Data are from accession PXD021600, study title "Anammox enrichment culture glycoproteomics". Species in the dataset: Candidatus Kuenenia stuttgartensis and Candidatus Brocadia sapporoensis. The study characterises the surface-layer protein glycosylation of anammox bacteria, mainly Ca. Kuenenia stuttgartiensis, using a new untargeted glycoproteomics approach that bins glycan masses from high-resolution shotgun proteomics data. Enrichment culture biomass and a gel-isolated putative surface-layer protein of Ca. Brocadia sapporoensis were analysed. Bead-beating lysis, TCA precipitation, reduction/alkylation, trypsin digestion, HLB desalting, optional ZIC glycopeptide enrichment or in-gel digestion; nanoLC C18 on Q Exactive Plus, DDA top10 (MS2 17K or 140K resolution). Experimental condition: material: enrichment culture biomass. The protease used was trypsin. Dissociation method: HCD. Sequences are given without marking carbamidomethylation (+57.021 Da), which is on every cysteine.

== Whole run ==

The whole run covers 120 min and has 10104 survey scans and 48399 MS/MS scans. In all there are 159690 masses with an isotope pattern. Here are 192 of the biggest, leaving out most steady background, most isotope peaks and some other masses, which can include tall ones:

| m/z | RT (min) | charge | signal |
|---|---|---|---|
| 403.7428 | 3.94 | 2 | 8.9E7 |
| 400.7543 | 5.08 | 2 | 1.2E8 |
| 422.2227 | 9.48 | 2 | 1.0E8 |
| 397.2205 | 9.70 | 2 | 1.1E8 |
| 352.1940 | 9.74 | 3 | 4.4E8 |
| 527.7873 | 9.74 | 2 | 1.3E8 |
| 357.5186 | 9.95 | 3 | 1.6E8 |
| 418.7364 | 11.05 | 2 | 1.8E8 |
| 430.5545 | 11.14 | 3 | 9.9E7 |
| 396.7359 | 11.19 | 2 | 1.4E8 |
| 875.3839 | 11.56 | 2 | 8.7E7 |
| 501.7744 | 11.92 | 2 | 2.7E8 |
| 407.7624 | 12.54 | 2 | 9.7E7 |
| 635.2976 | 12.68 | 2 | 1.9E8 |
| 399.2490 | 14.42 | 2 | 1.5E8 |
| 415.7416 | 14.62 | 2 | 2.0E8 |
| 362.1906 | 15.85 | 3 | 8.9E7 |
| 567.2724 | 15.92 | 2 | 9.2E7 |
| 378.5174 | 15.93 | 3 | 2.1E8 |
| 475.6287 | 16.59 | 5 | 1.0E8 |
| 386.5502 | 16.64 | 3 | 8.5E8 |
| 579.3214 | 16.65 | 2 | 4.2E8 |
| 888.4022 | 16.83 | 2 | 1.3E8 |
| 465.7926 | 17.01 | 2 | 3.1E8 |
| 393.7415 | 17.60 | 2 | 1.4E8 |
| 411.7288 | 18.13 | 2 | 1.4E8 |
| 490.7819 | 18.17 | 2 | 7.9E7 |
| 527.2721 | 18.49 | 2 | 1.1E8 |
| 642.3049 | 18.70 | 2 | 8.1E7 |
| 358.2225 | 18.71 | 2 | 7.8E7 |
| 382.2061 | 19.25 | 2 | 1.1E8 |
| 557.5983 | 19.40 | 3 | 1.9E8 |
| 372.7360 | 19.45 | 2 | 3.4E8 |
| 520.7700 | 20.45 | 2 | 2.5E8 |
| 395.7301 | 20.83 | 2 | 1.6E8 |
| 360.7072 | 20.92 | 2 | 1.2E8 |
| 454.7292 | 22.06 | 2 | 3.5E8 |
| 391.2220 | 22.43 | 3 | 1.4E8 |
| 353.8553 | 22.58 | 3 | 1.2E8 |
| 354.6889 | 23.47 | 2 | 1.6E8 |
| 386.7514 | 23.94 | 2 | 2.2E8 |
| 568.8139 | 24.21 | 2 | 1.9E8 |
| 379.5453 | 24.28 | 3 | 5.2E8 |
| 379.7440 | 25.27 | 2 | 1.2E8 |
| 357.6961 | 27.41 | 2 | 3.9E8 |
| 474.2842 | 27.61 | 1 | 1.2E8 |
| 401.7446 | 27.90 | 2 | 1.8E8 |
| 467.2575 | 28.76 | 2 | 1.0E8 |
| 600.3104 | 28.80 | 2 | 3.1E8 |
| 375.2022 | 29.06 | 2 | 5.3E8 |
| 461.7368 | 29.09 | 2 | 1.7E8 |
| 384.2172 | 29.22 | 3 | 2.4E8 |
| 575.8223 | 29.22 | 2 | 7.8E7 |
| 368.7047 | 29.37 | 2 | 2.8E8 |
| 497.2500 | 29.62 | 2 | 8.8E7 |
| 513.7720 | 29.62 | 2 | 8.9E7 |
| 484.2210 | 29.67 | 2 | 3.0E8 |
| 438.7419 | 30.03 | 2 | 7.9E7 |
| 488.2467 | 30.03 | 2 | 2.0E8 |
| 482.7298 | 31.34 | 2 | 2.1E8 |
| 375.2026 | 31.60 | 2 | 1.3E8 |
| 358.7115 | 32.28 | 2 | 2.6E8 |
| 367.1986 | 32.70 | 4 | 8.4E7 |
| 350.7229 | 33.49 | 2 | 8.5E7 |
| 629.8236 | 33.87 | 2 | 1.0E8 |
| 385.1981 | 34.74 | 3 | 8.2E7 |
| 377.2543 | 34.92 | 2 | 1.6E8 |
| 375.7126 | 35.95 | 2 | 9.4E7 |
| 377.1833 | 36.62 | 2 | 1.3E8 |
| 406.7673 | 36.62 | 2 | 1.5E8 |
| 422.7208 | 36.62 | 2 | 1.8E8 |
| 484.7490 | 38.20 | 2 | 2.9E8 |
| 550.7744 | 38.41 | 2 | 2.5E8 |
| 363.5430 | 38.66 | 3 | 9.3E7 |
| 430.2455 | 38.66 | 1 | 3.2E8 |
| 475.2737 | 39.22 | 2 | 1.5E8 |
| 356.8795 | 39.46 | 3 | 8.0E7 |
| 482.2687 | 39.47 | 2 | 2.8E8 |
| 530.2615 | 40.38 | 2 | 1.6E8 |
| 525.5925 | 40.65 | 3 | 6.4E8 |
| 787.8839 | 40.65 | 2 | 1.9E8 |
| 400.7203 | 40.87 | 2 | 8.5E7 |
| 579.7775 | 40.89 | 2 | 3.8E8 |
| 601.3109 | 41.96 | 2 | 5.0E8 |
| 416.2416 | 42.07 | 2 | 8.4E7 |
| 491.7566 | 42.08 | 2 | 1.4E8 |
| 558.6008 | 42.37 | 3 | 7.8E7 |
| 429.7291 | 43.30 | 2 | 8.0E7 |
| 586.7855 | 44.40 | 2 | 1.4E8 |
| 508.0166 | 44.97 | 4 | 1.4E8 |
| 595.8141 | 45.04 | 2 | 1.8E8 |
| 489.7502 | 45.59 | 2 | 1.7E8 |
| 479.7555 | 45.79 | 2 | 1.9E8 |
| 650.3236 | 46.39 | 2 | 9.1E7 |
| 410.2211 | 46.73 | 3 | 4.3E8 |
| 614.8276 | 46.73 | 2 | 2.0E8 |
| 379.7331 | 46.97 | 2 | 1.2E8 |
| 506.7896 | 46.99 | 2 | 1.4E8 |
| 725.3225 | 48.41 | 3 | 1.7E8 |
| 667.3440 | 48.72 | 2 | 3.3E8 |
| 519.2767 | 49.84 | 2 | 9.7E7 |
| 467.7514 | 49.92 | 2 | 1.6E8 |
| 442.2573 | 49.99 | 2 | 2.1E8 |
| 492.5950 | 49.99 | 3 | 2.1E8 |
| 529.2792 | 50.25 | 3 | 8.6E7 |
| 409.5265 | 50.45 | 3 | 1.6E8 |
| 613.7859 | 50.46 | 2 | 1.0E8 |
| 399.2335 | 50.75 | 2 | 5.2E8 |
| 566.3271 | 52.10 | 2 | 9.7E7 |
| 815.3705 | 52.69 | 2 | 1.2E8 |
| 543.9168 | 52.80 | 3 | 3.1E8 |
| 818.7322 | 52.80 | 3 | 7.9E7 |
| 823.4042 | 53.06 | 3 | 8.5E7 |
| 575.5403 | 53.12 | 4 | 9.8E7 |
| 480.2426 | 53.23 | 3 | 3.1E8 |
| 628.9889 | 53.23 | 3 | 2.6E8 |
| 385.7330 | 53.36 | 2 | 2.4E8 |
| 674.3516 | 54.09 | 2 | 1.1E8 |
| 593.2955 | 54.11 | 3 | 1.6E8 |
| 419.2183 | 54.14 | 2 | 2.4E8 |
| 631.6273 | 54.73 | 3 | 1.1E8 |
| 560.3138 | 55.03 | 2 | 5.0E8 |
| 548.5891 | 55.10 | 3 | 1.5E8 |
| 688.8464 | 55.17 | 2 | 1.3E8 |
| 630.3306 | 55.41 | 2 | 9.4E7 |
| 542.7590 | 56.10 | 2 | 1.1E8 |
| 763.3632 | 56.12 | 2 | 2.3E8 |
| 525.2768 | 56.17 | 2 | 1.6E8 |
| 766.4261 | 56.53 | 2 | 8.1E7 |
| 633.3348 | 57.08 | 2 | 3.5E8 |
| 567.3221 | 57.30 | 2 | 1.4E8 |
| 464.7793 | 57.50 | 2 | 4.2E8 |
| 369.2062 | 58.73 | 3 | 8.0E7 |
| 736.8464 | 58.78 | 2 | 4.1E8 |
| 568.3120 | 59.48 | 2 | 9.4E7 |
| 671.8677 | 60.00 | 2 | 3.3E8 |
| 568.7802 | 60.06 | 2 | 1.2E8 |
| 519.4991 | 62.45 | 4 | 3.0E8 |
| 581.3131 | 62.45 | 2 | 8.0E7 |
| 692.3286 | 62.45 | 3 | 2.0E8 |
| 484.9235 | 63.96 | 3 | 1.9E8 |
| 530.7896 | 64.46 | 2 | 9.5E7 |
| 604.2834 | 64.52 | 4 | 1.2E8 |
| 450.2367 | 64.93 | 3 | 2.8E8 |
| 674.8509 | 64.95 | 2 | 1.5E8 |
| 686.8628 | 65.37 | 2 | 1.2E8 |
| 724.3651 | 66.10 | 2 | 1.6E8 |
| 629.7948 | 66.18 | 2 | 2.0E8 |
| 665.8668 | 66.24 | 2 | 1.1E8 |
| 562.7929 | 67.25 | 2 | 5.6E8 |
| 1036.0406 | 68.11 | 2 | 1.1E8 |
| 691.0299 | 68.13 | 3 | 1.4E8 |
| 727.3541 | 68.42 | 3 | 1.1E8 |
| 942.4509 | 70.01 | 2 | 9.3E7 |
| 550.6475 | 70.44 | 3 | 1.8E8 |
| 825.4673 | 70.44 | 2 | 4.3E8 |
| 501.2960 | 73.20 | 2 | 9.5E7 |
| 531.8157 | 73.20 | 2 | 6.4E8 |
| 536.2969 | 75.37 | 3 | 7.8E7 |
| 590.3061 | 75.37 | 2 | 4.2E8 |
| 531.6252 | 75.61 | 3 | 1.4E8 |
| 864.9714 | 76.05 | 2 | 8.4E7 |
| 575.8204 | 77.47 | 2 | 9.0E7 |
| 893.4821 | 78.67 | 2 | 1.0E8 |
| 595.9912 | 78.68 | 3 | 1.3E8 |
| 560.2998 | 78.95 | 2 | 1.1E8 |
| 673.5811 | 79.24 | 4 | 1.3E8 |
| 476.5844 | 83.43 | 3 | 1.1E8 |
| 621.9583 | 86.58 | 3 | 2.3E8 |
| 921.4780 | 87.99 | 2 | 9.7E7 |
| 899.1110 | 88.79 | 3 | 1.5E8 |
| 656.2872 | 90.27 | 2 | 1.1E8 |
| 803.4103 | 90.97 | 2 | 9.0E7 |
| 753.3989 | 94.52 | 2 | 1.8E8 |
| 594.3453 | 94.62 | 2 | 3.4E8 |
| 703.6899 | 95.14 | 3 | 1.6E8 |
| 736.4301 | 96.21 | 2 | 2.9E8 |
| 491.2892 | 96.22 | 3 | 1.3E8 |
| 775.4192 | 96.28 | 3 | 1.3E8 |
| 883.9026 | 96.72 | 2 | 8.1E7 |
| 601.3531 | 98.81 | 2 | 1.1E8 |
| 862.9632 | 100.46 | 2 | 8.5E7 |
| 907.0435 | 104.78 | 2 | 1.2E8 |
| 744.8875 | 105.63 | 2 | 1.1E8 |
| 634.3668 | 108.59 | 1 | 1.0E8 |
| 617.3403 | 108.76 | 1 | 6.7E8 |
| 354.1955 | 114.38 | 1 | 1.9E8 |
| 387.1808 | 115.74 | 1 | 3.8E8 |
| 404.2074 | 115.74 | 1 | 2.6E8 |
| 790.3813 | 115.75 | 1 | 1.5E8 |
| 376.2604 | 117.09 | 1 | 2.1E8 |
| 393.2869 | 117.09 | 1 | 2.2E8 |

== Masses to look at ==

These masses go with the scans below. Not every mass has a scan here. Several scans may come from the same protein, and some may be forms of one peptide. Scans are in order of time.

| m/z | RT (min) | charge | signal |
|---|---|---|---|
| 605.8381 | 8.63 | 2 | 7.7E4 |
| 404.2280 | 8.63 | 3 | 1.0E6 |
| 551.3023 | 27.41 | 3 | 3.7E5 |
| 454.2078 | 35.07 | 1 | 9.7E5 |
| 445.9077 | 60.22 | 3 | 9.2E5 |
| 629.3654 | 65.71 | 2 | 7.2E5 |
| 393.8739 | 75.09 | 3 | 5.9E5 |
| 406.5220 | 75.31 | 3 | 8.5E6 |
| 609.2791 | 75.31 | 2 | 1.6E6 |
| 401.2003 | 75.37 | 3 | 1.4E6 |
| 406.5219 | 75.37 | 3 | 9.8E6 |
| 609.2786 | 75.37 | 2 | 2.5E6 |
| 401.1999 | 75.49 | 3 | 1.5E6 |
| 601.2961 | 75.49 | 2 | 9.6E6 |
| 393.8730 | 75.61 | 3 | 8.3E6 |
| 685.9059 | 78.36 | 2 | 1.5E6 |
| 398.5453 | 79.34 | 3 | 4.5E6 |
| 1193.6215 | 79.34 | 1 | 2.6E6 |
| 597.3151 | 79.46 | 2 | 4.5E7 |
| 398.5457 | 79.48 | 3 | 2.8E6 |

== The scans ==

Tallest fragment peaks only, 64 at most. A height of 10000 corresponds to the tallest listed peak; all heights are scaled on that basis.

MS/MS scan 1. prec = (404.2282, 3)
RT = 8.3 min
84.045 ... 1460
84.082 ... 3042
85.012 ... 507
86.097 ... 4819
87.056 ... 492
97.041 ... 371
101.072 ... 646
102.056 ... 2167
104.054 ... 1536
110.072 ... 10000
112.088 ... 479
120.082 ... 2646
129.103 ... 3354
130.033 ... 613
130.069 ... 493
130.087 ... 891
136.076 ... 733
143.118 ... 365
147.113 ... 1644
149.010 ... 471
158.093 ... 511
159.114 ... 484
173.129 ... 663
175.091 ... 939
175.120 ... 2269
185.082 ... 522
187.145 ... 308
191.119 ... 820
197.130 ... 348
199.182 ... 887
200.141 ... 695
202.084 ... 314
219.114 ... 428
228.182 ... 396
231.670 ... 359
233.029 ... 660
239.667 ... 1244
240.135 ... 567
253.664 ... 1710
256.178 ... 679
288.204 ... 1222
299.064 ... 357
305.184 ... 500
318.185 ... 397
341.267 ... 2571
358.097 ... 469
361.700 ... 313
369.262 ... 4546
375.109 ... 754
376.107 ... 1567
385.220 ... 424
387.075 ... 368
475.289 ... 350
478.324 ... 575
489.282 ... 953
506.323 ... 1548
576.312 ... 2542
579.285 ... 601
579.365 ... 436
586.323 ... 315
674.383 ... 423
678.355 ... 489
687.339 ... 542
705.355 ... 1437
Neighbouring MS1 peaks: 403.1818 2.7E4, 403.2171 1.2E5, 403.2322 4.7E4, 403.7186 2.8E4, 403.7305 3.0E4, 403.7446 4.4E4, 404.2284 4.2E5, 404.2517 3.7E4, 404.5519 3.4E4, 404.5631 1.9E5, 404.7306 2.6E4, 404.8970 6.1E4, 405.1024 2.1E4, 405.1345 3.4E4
What each peak is: 175.120 = y1 +R, 288.204 = y2 +L, 489.282 = y4 +SN, 576.312 = y5 +S, 705.355 = y6 +E, 256.178 = b2 +RV, 369.262 = b3 +I, 506.323 = b4 +H, 253.664 = b4++, 318.185 = b5++ +E, 361.700 = b6++ +S, 158.093 = y1-NH3, 385.220 = y3-NH3, 687.339 = y6-H2O, 228.182 = a2, 341.267 = a3, 478.324 = a4, 202.084 = int SN, 84.045 = Imm-E-H2O, 86.097 = Imm-L/I, 87.056 = Imm-N, 102.056 = Imm-E, 110.072 = Imm-H, 112.088 = Imm-R-NH3
Best match: RVIHESSNLR
Confidence in the match: almost certain
Source protein: Hydrazine synthase subunit beta (kuste2859, Q1Q0T4, Kuenenia stuttgartiensis)

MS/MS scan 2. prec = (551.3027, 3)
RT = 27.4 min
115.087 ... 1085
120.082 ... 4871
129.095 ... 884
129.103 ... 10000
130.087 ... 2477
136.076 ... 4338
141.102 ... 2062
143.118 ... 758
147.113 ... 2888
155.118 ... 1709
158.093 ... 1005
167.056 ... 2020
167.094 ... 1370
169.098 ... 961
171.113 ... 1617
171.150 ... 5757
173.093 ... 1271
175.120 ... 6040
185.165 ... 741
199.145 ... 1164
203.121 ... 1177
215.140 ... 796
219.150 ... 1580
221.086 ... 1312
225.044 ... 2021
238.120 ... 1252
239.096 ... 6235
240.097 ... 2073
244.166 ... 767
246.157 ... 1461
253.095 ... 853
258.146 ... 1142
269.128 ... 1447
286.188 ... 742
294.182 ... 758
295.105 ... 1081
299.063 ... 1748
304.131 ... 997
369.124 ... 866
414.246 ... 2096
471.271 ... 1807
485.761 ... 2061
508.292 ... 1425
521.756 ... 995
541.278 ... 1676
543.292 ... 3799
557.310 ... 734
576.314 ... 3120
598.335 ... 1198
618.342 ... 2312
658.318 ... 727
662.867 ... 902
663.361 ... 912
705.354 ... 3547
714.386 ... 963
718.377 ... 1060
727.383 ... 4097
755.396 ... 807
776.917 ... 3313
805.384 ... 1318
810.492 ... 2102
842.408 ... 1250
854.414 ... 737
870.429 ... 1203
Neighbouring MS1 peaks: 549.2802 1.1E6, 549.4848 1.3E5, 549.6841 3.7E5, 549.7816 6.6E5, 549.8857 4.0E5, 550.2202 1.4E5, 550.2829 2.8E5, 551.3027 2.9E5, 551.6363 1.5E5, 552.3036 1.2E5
Relative to scan 1, the neutral mass is about 441.22 Da heavier. Recurring here: that scan's y1, y5 and y6. Shifted by that mass: scan 1's b3 to 810.492 (b7 here).
What each peak is: 175.120 = y1 +R, 576.314 = y5, 705.354 = y6 +E, 842.408 = y7 +H, 662.867 = y11++, 727.383 = y12++ +E, 776.917 = y13++ +V, 199.145 = b2 +VV, 598.335 = b5 +ENR, 810.492 = b7 +VI, 158.093 = y1-NH3, 471.271 = y4-H2O, 718.377 = y12-H2O++, 171.150 = a2
Best match: VVENRVIHESSNLR
Confidence in the match: almost certain
Source protein: Hydrazine synthase subunit beta (kuste2859, Q1Q0T4, Kuenenia stuttgartiensis)

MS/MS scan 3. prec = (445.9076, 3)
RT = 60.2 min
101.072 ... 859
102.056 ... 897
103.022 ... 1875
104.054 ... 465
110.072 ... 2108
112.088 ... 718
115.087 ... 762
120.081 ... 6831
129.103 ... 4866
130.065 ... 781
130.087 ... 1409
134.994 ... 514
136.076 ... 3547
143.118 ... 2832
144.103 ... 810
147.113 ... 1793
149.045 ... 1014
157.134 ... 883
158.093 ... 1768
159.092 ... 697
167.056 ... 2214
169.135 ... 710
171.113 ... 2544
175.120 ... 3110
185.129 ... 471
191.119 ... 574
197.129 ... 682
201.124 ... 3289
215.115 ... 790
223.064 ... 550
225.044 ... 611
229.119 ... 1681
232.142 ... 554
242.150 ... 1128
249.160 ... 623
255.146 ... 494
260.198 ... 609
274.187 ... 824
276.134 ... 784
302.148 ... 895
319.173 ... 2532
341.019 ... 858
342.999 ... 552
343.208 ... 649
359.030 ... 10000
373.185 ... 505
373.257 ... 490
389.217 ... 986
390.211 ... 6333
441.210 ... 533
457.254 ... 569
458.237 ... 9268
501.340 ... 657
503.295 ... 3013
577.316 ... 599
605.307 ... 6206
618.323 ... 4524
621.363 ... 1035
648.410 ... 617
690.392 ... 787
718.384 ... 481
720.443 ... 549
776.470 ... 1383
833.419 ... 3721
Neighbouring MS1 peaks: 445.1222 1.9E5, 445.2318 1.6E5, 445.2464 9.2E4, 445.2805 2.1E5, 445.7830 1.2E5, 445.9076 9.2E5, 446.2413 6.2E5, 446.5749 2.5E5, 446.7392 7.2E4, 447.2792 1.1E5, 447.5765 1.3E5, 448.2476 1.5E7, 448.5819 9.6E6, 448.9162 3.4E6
What each peak is: 175.120 = y1 +R, 232.142 = y2 +G, 319.173 = y3 +S, 390.211 = y4 +A, 503.295 = y5 +I, 618.323 = y6 +D, 343.208 = b3 +RSV, 458.237 = b4 +D, 605.307 = b5 +F, 718.384 = b6 +I, 833.419 = b7 +D, 158.093 = y1-NH3, 215.115 = y2-NH3, 302.148 = y3-NH3, 373.185 = y4-NH3, 441.210 = b4-NH3, 577.316 = a5, 690.392 = a6, 157.134 = int IA-CO, 185.129 = int IA, 201.124 = int ID-CO, 229.119 = int ID, 112.088 = Imm-R-NH3, 120.081 = Imm-F
Best match: RSVDFIDIASGR
Confidence in the match: almost certain
Source protein: Hydrazine synthase subunit beta (kuste2859, Q1Q0T4, Kuenenia stuttgartiensis)

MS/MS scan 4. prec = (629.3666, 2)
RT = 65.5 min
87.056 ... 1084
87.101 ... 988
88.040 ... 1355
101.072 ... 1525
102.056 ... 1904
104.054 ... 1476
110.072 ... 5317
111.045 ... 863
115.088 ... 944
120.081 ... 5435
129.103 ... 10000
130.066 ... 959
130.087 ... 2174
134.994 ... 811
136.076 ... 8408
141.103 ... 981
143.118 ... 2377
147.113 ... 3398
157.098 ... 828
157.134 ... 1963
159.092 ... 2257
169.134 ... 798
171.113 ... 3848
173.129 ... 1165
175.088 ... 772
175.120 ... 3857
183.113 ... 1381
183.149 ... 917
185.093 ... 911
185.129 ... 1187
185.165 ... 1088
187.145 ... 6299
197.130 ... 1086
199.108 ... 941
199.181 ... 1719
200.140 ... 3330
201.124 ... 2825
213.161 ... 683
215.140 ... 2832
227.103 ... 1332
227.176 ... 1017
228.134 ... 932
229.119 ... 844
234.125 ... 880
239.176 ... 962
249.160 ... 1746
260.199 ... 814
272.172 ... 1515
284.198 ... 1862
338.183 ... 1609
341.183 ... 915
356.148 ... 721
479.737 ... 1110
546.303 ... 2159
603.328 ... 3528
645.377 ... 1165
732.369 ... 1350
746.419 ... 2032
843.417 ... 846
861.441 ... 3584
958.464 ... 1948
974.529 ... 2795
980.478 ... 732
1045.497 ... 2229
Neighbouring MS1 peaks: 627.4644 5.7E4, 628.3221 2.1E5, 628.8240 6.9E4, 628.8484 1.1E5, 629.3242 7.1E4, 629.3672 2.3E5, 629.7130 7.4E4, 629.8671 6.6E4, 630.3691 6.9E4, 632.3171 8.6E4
What each peak is: 175.120 = y1 +R, 546.303 = y5, 645.377 = y6 +V, 746.419 = y7 +T, 861.441 = y8 +D, 974.529 = y9 +L, 171.113 = b2 +VA, 284.198 = b3 +I, 143.118 = a2, 87.056 = Imm-N, 88.040 = Imm-D
Best match: VAILDTVGSINR
Confidence in the match: almost certain
Source protein: Hydrazine synthase subunit beta (kuste2859, Q1Q0T4, Kuenenia stuttgartiensis)

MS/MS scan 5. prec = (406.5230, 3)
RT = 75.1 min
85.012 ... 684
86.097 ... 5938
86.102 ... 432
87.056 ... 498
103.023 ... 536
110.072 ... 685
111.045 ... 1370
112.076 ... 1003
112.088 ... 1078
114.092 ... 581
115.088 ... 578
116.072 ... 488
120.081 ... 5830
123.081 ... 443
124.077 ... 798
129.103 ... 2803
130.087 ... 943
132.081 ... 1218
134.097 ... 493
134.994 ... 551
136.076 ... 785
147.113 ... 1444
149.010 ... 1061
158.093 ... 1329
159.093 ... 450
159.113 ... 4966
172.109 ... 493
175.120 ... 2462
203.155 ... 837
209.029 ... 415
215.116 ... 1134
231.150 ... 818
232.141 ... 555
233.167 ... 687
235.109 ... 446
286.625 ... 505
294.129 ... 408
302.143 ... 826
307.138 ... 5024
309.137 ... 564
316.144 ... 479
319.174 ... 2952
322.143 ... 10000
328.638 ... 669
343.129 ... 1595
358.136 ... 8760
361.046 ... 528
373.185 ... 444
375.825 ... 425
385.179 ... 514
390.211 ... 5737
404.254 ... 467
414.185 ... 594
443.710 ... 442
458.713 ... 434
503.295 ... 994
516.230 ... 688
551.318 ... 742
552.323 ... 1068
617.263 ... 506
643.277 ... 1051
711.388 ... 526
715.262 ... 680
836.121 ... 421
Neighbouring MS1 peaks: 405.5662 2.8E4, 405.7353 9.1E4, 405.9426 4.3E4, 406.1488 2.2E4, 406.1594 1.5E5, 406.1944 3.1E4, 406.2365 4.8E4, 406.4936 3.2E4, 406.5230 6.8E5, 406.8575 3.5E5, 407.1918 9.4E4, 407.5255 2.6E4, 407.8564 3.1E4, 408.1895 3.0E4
Relative to scan 3, the neutral mass is about 118.15 Da lighter. Recurring here: scan 3's y1, y2, y3, y4 and y5. Shifted by that mass: that scan's b7 to 715.262 (b6 here).
What each peak is: 175.120 = y1 +R, 232.141 = y2 +G, 319.174 = y3 +S, 390.211 = y4 +A, 503.295 = y5 +I, 328.638 = y6++ +D(+37.95), 385.179 = y7++ +I, 458.713 = y8++ +F, 516.230 = y9++ +D, 715.262 = b6, 158.093 = y1-NH3, 215.116 = y2-NH3, 302.143 = y3-NH3, 373.185 = y4-NH3, 159.113 = a2, 86.097 = Imm-L/I, 112.088 = Imm-R-NH3, 120.081 = Imm-F
Best match: SVDFIDIASGR, carrying a calcium ion in place of two protons (+37.947 Da) at an undetermined site
Confidence in the match: highly likely
Source protein: Hydrazine synthase subunit beta (kuste2859, Q1Q0T4, Kuenenia stuttgartiensis)

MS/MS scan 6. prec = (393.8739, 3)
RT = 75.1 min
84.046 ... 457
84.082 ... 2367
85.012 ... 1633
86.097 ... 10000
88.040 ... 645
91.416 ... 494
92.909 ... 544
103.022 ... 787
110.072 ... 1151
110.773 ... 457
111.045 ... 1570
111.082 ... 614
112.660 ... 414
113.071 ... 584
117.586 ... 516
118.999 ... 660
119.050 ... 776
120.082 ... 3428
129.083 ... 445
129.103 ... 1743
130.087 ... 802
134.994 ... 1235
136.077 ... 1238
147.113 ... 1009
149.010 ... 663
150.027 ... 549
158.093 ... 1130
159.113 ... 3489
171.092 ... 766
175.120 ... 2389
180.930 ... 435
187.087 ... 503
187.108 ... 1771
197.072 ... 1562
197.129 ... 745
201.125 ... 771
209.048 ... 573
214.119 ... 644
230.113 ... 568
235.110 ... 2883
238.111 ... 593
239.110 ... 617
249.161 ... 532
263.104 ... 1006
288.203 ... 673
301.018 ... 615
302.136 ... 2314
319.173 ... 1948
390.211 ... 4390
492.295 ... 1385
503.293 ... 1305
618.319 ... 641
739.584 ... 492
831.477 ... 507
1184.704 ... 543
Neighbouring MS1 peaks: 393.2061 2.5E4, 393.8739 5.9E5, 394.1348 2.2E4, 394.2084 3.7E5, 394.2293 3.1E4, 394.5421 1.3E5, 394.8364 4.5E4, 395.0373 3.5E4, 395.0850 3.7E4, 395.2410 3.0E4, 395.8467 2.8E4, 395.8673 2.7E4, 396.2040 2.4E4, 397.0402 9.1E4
Compared with scan 5, the neutral mass is about 37.95 Da lighter. The peaks in common include scan 5's y1, y3, y4 and y5.
What each peak is: 175.120 = y1 +R, 319.173 = y3 +SG, 390.211 = y4 +A, 503.293 = y5 +I, 618.319 = y6 +D, 187.108 = b2 +SV, 302.136 = b3 +D, 158.093 = y1-NH3, 159.113 = a2, 235.110 = int DF-CO, 263.104 = int DF, 86.097 = Imm-L/I, 88.040 = Imm-D, 120.082 = Imm-F
Best match: SVDFIDIASGR
Confidence in the match: almost certain
Source protein: Hydrazine synthase subunit beta (kuste2859, Q1Q0T4, Kuenenia stuttgartiensis)

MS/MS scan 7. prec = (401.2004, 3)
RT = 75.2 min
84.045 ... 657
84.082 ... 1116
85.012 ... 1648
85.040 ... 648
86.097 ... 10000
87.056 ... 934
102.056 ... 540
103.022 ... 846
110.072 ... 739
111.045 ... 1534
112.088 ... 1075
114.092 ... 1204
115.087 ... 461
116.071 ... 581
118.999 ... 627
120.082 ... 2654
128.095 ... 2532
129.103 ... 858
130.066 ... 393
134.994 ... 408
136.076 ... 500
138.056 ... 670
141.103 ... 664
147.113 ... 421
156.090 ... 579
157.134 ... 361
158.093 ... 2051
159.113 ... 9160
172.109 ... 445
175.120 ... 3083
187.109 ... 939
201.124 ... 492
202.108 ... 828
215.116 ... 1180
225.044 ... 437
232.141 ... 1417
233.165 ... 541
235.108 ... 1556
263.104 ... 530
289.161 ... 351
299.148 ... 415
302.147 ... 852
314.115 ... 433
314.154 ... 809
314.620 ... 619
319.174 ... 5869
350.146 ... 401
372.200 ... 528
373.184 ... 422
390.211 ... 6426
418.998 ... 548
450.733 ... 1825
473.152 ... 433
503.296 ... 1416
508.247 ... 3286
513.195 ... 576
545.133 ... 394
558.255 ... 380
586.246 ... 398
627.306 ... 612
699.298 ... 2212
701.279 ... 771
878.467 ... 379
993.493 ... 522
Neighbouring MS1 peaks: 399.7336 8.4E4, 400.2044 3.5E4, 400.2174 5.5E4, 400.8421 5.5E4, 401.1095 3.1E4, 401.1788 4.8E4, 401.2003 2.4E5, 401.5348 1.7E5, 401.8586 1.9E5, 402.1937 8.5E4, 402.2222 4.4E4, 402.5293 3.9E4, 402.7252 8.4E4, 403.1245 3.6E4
Compared with scan 6, this peptide measures about 21.98 Da heavier. Shared peaks include that scan's b2, y1, y3, y4 and y5.
What each peak is: 175.120 = y1 +R, 232.141 = y2 +G, 319.174 = y3 +S, 390.211 = y4 +A, 503.296 = y5 +I, 508.247 = y9++, 187.109 = b2 +SV, 699.298 = b6, 158.093 = y1-NH3, 215.116 = y2-NH3, 302.147 = y3-NH3, 372.200 = y4-H2O, 373.184 = y4-NH3, 159.113 = a2, 513.195 = int D(+21.98)FID, 86.097 = Imm-L/I, 112.088 = Imm-R-NH3, 120.082 = Imm-F
Best match: SVDFIDIASGR with a sodium ion in place of a proton (+21.982 Da) (unlocalised)
Confidence in the match: highly likely
Source protein: Hydrazine synthase subunit beta (kuste2859, Q1Q0T4, Kuenenia stuttgartiensis)

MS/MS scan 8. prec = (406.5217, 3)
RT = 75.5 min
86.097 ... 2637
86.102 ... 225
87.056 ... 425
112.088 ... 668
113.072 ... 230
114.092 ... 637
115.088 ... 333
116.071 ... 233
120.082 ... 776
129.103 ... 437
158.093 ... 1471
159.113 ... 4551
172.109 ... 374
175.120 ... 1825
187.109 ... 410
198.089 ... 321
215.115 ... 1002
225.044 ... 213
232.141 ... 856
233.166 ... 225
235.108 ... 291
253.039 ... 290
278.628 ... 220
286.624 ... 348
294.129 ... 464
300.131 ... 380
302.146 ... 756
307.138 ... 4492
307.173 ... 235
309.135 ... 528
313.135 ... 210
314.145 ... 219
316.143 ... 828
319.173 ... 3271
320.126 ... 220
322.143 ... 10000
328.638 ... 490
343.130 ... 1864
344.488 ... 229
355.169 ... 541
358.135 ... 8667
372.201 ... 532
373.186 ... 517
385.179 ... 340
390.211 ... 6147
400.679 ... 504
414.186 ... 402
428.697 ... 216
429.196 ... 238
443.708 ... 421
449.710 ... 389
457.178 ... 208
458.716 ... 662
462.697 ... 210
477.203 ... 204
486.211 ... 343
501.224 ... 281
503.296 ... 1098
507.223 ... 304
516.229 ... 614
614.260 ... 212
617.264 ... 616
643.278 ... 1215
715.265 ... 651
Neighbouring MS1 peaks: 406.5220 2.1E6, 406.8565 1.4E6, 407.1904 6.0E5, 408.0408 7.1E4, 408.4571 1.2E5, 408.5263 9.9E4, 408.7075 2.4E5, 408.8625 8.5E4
Same precursor as scan 5 and at about the same time. The peaks in common include that scan's y2, y3, y4, y5, y6++, y7++, y8++ and y9++.
What each peak is: 175.120 = y1 +R, 232.141 = y2 +G, 319.173 = y3 +S, 390.211 = y4 +A, 503.296 = y5 +I, 328.638 = y6++ +D(+37.95), 385.179 = y7++ +I, 458.716 = y8++ +F, 516.229 = y9++ +D, 344.488 = y9+++, 187.109 = b2 +SV, 715.265 = b6, 158.093 = y1-NH3, 215.115 = y2-NH3, 302.146 = y3-NH3, 372.201 = y4-H2O, 373.186 = y4-NH3, 320.126 = y6-NH3++, 449.710 = y8-H2O++, 507.223 = y9-H2O++, 159.113 = a2, 86.097 = Imm-L/I, 112.088 = Imm-R-NH3, 120.082 = Imm-F
Best match: SVDFIDIASGR with a calcium ion in place of two protons (+37.947 Da); the site is not settled
Confidence in the match: highly likely
Source protein: Hydrazine synthase subunit beta (kuste2859, Q1Q0T4, Kuenenia stuttgartiensis)

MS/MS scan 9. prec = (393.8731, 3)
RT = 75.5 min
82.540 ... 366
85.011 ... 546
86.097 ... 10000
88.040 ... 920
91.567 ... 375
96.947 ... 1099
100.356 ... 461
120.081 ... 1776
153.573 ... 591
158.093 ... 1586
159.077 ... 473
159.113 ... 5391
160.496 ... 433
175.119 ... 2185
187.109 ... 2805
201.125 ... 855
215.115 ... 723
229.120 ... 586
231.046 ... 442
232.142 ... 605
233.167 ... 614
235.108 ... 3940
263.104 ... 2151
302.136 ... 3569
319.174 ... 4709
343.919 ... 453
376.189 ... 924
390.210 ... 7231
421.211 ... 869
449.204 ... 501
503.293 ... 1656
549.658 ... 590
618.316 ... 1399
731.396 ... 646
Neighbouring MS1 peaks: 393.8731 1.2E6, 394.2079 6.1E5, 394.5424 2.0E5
Same precursor as scan 6 and at about the same time. Shared peaks include that scan's b2, b3, y1, y3, y4, y5 and y6.
What each peak is: 175.119 = y1 +R, 232.142 = y2 +G, 319.174 = y3 +S, 390.210 = y4 +A, 503.293 = y5 +I, 618.316 = y6 +D, 731.396 = y7 +I, 187.109 = b2 +SV, 302.136 = b3 +D, 449.204 = b4 +F, 158.093 = y1-NH3, 215.115 = y2-NH3, 159.113 = a2, 421.211 = a4, 159.077 = int AS, 201.125 = int ID-CO, 229.120 = int ID, 235.108 = int DF-CO, 263.104 = int DF, 376.189 = int DFI, 86.097 = Imm-L/I, 88.040 = Imm-D, 120.081 = Imm-F
Best match: SVDFIDIASGR
Confidence in the match: almost certain
Source protein: Hydrazine synthase subunit beta (kuste2859, Q1Q0T4, Kuenenia stuttgartiensis)

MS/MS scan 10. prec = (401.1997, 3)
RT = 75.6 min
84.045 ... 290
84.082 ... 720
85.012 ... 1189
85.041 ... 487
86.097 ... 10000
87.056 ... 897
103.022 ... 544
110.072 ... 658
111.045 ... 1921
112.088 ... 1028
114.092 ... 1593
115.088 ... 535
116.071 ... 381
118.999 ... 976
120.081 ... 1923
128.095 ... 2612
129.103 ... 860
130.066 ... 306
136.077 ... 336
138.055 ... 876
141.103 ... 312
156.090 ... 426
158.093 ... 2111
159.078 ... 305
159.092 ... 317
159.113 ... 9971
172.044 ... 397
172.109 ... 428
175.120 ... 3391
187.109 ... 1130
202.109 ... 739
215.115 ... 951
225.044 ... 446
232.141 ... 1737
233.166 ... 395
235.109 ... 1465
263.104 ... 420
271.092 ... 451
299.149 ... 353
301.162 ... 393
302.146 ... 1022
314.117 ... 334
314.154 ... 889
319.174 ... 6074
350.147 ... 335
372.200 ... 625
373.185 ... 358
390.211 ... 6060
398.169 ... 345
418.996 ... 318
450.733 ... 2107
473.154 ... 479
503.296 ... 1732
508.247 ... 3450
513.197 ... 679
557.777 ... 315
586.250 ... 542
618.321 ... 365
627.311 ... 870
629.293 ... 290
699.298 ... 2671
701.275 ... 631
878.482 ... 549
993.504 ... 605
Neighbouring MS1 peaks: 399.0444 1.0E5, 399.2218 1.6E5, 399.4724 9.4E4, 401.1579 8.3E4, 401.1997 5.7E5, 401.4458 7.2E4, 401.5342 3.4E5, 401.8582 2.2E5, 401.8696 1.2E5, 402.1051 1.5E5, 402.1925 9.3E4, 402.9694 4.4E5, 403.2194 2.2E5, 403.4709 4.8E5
The same precursor as scan 7 and at about the same time. Recurring here: scan 7's b2, b6, y1, y2, y3, y4, y5 and y9++.
What each peak is: 175.120 = y1 +R, 232.141 = y2 +G, 319.174 = y3 +S, 390.211 = y4 +A, 503.296 = y5 +I, 618.321 = y6 +D, 878.482 = y8 +FI, 508.247 = y9++ +D(+21.98), 557.777 = y10++ +V, 187.109 = b2 +SV, 699.298 = b6, 158.093 = y1-NH3, 215.115 = y2-NH3, 301.162 = y3-H2O, 302.146 = y3-NH3, 372.200 = y4-H2O, 373.185 = y4-NH3, 159.113 = a2, 159.078 = int AS, 398.169 = int D(+21.98)FI, 513.197 = int D(+21.98)FID, 86.097 = Imm-L/I, 112.088 = Imm-R-NH3, 120.081 = Imm-F
Best match: SVDFIDIASGR and a sodium ion in place of a proton (+21.982 Da), position not fixed by the fragments
Confidence in the match: highly likely
Source protein: Hydrazine synthase subunit beta (kuste2859, Q1Q0T4, Kuenenia stuttgartiensis)

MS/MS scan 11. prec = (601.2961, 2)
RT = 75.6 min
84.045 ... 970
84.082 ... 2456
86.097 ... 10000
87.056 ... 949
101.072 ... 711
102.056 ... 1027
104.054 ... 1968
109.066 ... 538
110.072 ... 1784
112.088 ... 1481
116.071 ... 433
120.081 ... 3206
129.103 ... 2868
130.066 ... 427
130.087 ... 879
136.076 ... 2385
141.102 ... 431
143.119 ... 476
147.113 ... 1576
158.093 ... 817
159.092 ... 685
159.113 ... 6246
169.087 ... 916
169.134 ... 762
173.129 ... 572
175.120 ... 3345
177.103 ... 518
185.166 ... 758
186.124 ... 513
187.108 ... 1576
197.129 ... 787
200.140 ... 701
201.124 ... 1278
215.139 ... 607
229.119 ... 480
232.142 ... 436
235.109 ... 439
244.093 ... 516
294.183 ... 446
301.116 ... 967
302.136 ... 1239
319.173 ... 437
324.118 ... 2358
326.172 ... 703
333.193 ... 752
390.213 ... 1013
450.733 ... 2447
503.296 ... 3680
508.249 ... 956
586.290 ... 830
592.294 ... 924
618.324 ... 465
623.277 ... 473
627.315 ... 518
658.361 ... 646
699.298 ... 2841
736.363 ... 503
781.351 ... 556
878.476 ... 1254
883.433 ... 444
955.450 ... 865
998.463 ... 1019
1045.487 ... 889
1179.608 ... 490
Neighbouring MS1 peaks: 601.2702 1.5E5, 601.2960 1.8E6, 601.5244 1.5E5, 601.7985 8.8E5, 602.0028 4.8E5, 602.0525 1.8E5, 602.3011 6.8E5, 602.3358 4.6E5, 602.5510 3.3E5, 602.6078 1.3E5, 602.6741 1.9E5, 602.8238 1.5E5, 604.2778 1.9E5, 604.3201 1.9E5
Same neutral mass as scan 10, at another charge and at about the same time. Recurring here: scan 10's y1, y2, y3, y4, y5, y6, y8 and y9++.
What each peak is: 175.120 = y1 +R, 232.142 = y2 +G, 319.173 = y3 +S, 390.213 = y4 +A, 503.296 = y5 +I, 618.324 = y6 +D, 878.476 = y8 +FI, 508.249 = y9++ +D(+21.98), 187.108 = b2 +SV, 324.118 = b3 +D(+21.98), 699.298 = b6 +FID, 158.093 = y1-NH3, 998.463 = y9-NH3, 159.113 = a2, 592.294 = parent-H2O++, 201.124 = int ID-CO, 229.119 = int ID, 86.097 = Imm-L/I, 112.088 = Imm-R-NH3, 120.081 = Imm-F
Best match: SVDFIDIASGR and a sodium ion in place of a proton (+21.982 Da), position not fixed by the fragments
Confidence in the match: highly likely
Source protein: Hydrazine synthase subunit beta (kuste2859, Q1Q0T4, Kuenenia stuttgartiensis)

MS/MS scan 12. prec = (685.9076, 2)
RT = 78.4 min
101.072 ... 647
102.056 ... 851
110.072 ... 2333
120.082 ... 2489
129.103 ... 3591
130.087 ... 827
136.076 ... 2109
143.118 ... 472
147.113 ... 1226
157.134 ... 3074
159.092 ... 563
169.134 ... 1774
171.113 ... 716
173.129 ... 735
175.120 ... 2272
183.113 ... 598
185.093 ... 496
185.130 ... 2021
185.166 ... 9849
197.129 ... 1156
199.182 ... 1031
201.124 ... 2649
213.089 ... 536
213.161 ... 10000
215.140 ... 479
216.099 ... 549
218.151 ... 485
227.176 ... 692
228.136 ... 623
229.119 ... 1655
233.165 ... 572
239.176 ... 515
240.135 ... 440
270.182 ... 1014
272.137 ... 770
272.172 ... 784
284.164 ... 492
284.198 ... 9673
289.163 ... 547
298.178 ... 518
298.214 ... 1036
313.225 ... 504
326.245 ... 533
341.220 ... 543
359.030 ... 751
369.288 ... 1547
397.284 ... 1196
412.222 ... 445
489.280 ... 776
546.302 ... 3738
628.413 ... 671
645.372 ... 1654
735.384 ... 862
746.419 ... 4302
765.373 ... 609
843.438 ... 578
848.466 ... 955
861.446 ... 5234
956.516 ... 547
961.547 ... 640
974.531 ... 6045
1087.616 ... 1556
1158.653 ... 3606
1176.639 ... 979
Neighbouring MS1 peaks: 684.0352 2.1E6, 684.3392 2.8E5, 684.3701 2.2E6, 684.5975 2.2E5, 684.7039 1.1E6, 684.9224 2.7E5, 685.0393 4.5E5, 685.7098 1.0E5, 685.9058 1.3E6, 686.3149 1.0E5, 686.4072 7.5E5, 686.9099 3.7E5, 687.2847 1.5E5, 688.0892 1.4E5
Relative to scan 4, this peptide measures about 113.08 Da heavier. Recurring here: scan 4's y1, y5, y6, y7, y8 and y9. Moved by the same mass: scan 4's b2 to 284.198 (b3 here), b3 to 397.284 (b4 here).
What each peak is: 175.120 = y1 +R, 289.163 = y2 +N, 489.280 = y4 +SI, 546.302 = y5 +G, 645.372 = y6 +V, 746.419 = y7 +T, 861.446 = y8 +D, 974.531 = y9 +L, 1087.616 = y10 +I, 1158.653 = y11 +A, 213.161 = b2 +LV, 284.198 = b3 +A, 397.284 = b4 +I, 272.137 = y2-NH3, 843.438 = y8-H2O, 956.516 = y9-H2O, 185.166 = a2, 369.288 = a4, 143.118 = int VA-CO, 157.134 = int AI-CO, 171.113 = int VA, 173.129 = int TV-CO, 183.113 = int TV-H2O, 185.130 = int AI, 199.182 = int IL-CO, 201.124 = int TV, 227.176 = int IL, 228.136 = int IN, 229.119 = int LD, 298.214 = int AIL
Best match: LVAILDTVGSINR
Confidence in the match: almost certain
Source protein: Hydrazine synthase subunit beta (kuste2859, Q1Q0T4, Kuenenia stuttgartiensis)

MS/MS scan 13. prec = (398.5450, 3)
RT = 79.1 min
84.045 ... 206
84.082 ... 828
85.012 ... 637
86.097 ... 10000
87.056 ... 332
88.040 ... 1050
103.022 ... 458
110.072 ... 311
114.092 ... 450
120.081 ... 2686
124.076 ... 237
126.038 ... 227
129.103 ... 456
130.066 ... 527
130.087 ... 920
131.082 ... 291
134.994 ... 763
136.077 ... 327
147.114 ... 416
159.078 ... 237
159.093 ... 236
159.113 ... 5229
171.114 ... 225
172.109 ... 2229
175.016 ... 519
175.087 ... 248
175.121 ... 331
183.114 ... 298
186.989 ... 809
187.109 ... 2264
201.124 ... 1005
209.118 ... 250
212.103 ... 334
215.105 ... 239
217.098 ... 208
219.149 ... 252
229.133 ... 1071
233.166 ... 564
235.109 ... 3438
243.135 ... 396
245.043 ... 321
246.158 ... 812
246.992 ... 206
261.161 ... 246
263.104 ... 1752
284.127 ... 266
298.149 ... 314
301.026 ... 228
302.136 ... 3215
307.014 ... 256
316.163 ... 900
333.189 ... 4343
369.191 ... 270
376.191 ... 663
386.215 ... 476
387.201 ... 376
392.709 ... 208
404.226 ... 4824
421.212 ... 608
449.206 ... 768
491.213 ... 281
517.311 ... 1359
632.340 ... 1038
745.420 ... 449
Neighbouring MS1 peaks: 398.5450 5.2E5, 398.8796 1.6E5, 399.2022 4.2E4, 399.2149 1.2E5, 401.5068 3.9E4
Against scan 6, the neutral mass is about 14.01 Da heavier. The peaks in common include scan 6's b2 and b3. Moved by the same mass: that scan's y3 to 333.189, y4 to 404.226, y5 to 517.311, y6 to 632.340.
What each peak is: 246.158 = y2 +GR(+14.02), 333.189 = y3 +S, 404.226 = y4 +A, 517.311 = y5 +I, 632.340 = y6 +D, 745.420 = y7 +I, 187.109 = b2 +SV, 302.136 = b3 +D, 449.206 = b4 +F, 172.109 = y1-NH3, 229.133 = y2-NH3, 316.163 = y3-NH3, 386.215 = y4-H2O, 387.201 = y4-NH3, 284.127 = b3-H2O, 159.113 = a2, 421.212 = a4, 131.082 = int AS-CO, 159.078 = int AS, 215.105 = int VD, 233.166 = int FI-CO, 235.109 = int DF-CO, 261.161 = int FI, 263.104 = int DF, 491.213 = int DFID, 86.097 = Imm-L/I, 88.040 = Imm-D, 120.081 = Imm-F
Best match: SVDFIDIASGR(+14.02)
Confidence in the match: highly likely
Source protein: Hydrazine synthase subunit beta (kuste2859, Q1Q0T4, Kuenenia stuttgartiensis)

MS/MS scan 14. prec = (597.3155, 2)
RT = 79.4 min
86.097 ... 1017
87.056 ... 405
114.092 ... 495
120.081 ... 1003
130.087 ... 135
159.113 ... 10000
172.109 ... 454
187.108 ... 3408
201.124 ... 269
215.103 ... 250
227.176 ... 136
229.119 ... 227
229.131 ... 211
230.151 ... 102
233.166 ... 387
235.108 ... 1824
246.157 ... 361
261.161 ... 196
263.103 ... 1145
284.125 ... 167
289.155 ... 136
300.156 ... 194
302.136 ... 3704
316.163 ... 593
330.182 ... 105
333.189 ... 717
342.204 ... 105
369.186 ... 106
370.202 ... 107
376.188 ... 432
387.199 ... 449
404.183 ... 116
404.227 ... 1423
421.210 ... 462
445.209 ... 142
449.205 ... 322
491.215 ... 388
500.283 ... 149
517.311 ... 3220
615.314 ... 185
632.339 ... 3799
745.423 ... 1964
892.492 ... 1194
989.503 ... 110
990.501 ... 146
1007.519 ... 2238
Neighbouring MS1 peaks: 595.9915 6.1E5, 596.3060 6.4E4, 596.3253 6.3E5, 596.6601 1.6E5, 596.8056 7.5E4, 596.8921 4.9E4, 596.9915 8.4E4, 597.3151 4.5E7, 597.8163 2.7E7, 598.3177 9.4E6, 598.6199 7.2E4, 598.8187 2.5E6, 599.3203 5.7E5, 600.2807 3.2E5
The same neutral mass as scan 13, at another charge and at about the same time. Recurring here: scan 13's b3, b4, y2, y3, y4, y5, y6 and y7.
What each peak is: 246.157 = y2 +GR(+14.02), 333.189 = y3 +S, 404.227 = y4 +A, 517.311 = y5 +I, 632.339 = y6 +D, 745.423 = y7 +I, 892.492 = y8 +F, 1007.519 = y9 +D, 187.108 = b2 +SV, 302.136 = b3 +D, 449.205 = b4 +F, 172.109 = y1-NH3, 229.131 = y2-NH3, 316.163 = y3-NH3, 387.199 = y4-NH3, 500.283 = y5-NH3, 615.314 = y6-NH3, 989.503 = y9-H2O, 990.501 = y9-NH3, 284.125 = b3-H2O, 159.113 = a2, 421.210 = a4, 201.124 = int ID-CO, 215.103 = int VD, 229.119 = int ID, 233.166 = int FI-CO, 235.108 = int DF-CO, 261.161 = int FI, 263.103 = int DF, 300.156 = int DIA, 342.204 = int IDI, 376.188 = int DFI, 491.215 = int DFID, 86.097 = Imm-L/I, 120.081 = Imm-F
Best match: SVDFIDIASGR(+14.02)
Confidence in the match: highly likely
Source protein: Hydrazine synthase subunit beta (kuste2859, Q1Q0T4, Kuenenia stuttgartiensis)

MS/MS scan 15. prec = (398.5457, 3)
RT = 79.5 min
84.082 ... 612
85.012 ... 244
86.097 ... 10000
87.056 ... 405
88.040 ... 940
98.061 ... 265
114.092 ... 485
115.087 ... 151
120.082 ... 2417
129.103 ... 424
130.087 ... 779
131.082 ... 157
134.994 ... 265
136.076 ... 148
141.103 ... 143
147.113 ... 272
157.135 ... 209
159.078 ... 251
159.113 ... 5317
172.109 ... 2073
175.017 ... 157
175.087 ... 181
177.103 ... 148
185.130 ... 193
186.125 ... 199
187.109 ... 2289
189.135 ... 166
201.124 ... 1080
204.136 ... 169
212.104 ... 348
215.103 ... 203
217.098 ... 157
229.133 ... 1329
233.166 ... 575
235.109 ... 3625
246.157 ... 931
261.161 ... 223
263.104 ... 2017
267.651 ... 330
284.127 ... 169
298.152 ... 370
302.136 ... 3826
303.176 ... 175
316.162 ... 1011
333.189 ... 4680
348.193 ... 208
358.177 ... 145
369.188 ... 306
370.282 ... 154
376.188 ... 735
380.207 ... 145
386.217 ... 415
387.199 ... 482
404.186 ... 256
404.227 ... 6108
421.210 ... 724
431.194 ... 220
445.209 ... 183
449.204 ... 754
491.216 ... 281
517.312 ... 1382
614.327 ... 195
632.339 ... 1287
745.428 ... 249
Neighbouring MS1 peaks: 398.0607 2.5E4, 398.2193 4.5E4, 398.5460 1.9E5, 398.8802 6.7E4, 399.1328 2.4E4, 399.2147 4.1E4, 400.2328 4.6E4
The same neutral mass as scan 14, in a different charge state and at about the same time. The peaks in common include scan 14's b3, b4, y2, y3, y4, y5, y6 and y7.
What each peak is: 189.135 = y1 +R(+14.02), 246.157 = y2 +G, 333.189 = y3 +S, 404.227 = y4 +A, 517.312 = y5 +I, 632.339 = y6 +D, 745.428 = y7 +I, 187.109 = b2 +SV, 302.136 = b3 +D, 449.204 = b4 +F, 172.109 = y1-NH3, 229.133 = y2-NH3, 316.162 = y3-NH3, 386.217 = y4-H2O, 387.199 = y4-NH3, 614.327 = y6-H2O, 284.127 = b3-H2O, 431.194 = b4-H2O, 159.113 = a2, 421.210 = a4, 131.082 = int AS-CO, 157.135 = int IA-CO, 159.078 = int AS, 185.130 = int IA, 215.103 = int VD, 233.166 = int FI-CO, 235.109 = int DF-CO, 261.161 = int FI, 263.104 = int DF, 376.188 = int DFI, 491.216 = int DFID, 86.097 = Imm-L/I, 88.040 = Imm-D, 120.082 = Imm-F
Best match: SVDFIDIASGR(+14.02)
Confidence in the match: highly likely
Source protein: Hydrazine synthase subunit beta (kuste2859, Q1Q0T4, Kuenenia stuttgartiensis)

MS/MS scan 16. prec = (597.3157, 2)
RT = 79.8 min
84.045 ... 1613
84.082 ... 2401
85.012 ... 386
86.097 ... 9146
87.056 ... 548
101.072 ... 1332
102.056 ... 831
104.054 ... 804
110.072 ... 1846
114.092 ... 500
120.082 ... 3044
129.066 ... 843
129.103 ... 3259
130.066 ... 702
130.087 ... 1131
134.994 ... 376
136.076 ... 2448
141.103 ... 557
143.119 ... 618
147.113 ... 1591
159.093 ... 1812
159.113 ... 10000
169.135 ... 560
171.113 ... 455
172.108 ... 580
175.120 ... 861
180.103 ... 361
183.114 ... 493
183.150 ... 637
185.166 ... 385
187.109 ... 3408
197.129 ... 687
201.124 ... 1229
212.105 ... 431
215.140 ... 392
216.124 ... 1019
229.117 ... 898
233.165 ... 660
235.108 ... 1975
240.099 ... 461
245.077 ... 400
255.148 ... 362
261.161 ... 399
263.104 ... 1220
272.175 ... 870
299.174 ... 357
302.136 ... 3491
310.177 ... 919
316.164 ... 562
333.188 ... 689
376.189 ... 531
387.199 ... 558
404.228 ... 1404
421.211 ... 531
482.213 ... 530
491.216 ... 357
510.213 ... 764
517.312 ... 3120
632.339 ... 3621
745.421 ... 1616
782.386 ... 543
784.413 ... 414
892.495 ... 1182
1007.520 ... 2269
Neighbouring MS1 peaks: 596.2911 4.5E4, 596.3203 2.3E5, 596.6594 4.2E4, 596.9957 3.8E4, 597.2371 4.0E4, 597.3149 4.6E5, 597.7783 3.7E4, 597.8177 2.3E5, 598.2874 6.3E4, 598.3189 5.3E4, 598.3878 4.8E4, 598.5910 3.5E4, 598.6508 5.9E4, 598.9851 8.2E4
The same precursor as scan 14 and at about the same time. The peaks in common include scan 14's b3, y3, y4, y5, y6, y7, y8 and y9.
What each peak is: 333.188 = y3 +SGR(+14.02), 404.228 = y4 +A, 517.312 = y5 +I, 632.339 = y6 +D, 745.421 = y7 +I, 892.495 = y8 +F, 1007.520 = y9 +D, 187.109 = b2 +SV, 302.136 = b3 +D, 172.108 = y1-NH3, 316.164 = y3-NH3, 387.199 = y4-NH3, 159.113 = a2, 233.165 = int FI-CO, 235.108 = int DF-CO, 261.161 = int FI, 263.104 = int DF, 376.189 = int DFI, 491.216 = int DFID, 86.097 = Imm-L/I, 120.082 = Imm-F
Best match: SVDFIDIASGR(+14.02)
Confidence in the match: more likely than not
Source protein: Hydrazine synthase subunit beta (kuste2859, Q1Q0T4, Kuenenia stuttgartiensis), if the peptide is right

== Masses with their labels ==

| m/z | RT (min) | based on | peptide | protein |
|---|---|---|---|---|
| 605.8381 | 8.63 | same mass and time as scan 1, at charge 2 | RVIHESSNLR | kuste2859 |
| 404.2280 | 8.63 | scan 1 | RVIHESSNLR | kuste2859 |
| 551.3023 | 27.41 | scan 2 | VVENRVIHESSNLR | kuste2859 |
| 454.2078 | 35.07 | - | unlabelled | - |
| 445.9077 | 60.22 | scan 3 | RSVDFIDIASGR | kuste2859 |
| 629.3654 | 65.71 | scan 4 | VAILDTVGSINR | kuste2859 |
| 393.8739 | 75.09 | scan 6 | SVDFIDIASGR | kuste2859 |
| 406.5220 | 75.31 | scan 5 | SVDFIDIASGR with a calcium ion in place of two protons (+37.947 Da); the site is not settled | kuste2859 |
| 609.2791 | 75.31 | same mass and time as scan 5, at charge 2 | SVDFIDIASGR with a calcium ion in place of two protons (+37.947 Da) (unlocalised) | kuste2859 |
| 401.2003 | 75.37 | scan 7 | SVDFIDIASGR and a sodium ion in place of a proton (+21.982 Da), position not fixed by the fragments | kuste2859 |
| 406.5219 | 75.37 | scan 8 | SVDFIDIASGR with a calcium ion in place of two protons (+37.947 Da) (unlocalised) | kuste2859 |
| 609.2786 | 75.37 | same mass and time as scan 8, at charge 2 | SVDFIDIASGR plus a calcium ion in place of two protons (+37.947 Da), site not determined | kuste2859 |
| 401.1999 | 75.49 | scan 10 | SVDFIDIASGR with a sodium ion in place of a proton (+21.982 Da); the site is not settled | kuste2859 |
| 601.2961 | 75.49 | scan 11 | SVDFIDIASGR plus a sodium ion in place of a proton (+21.982 Da), site not determined | kuste2859 |
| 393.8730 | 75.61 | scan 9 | SVDFIDIASGR | kuste2859 |
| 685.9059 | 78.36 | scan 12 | LVAILDTVGSINR | kuste2859 |
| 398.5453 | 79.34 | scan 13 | SVDFIDIASGR(+14.02) | kuste2859 |
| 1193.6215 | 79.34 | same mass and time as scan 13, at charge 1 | SVDFIDIASGR(+14.02) | kuste2859 |
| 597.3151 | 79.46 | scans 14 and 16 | SVDFIDIASGR(+14.02) | kuste2859 |
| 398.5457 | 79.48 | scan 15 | SVDFIDIASGR(+14.02) | kuste2859 |

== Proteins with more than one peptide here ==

- Scans 1, 2, 3, 4, 5, 6, 7, 8, 9, 10, 11, 12, 13, 14 and 15: 6 peptides of Hydrazine synthase subunit beta (kuste2859, Q1Q0T4, Kuenenia stuttgartiensis). These scans cover residues 190-227 of its 386 residues. Scan 16 may belong here too.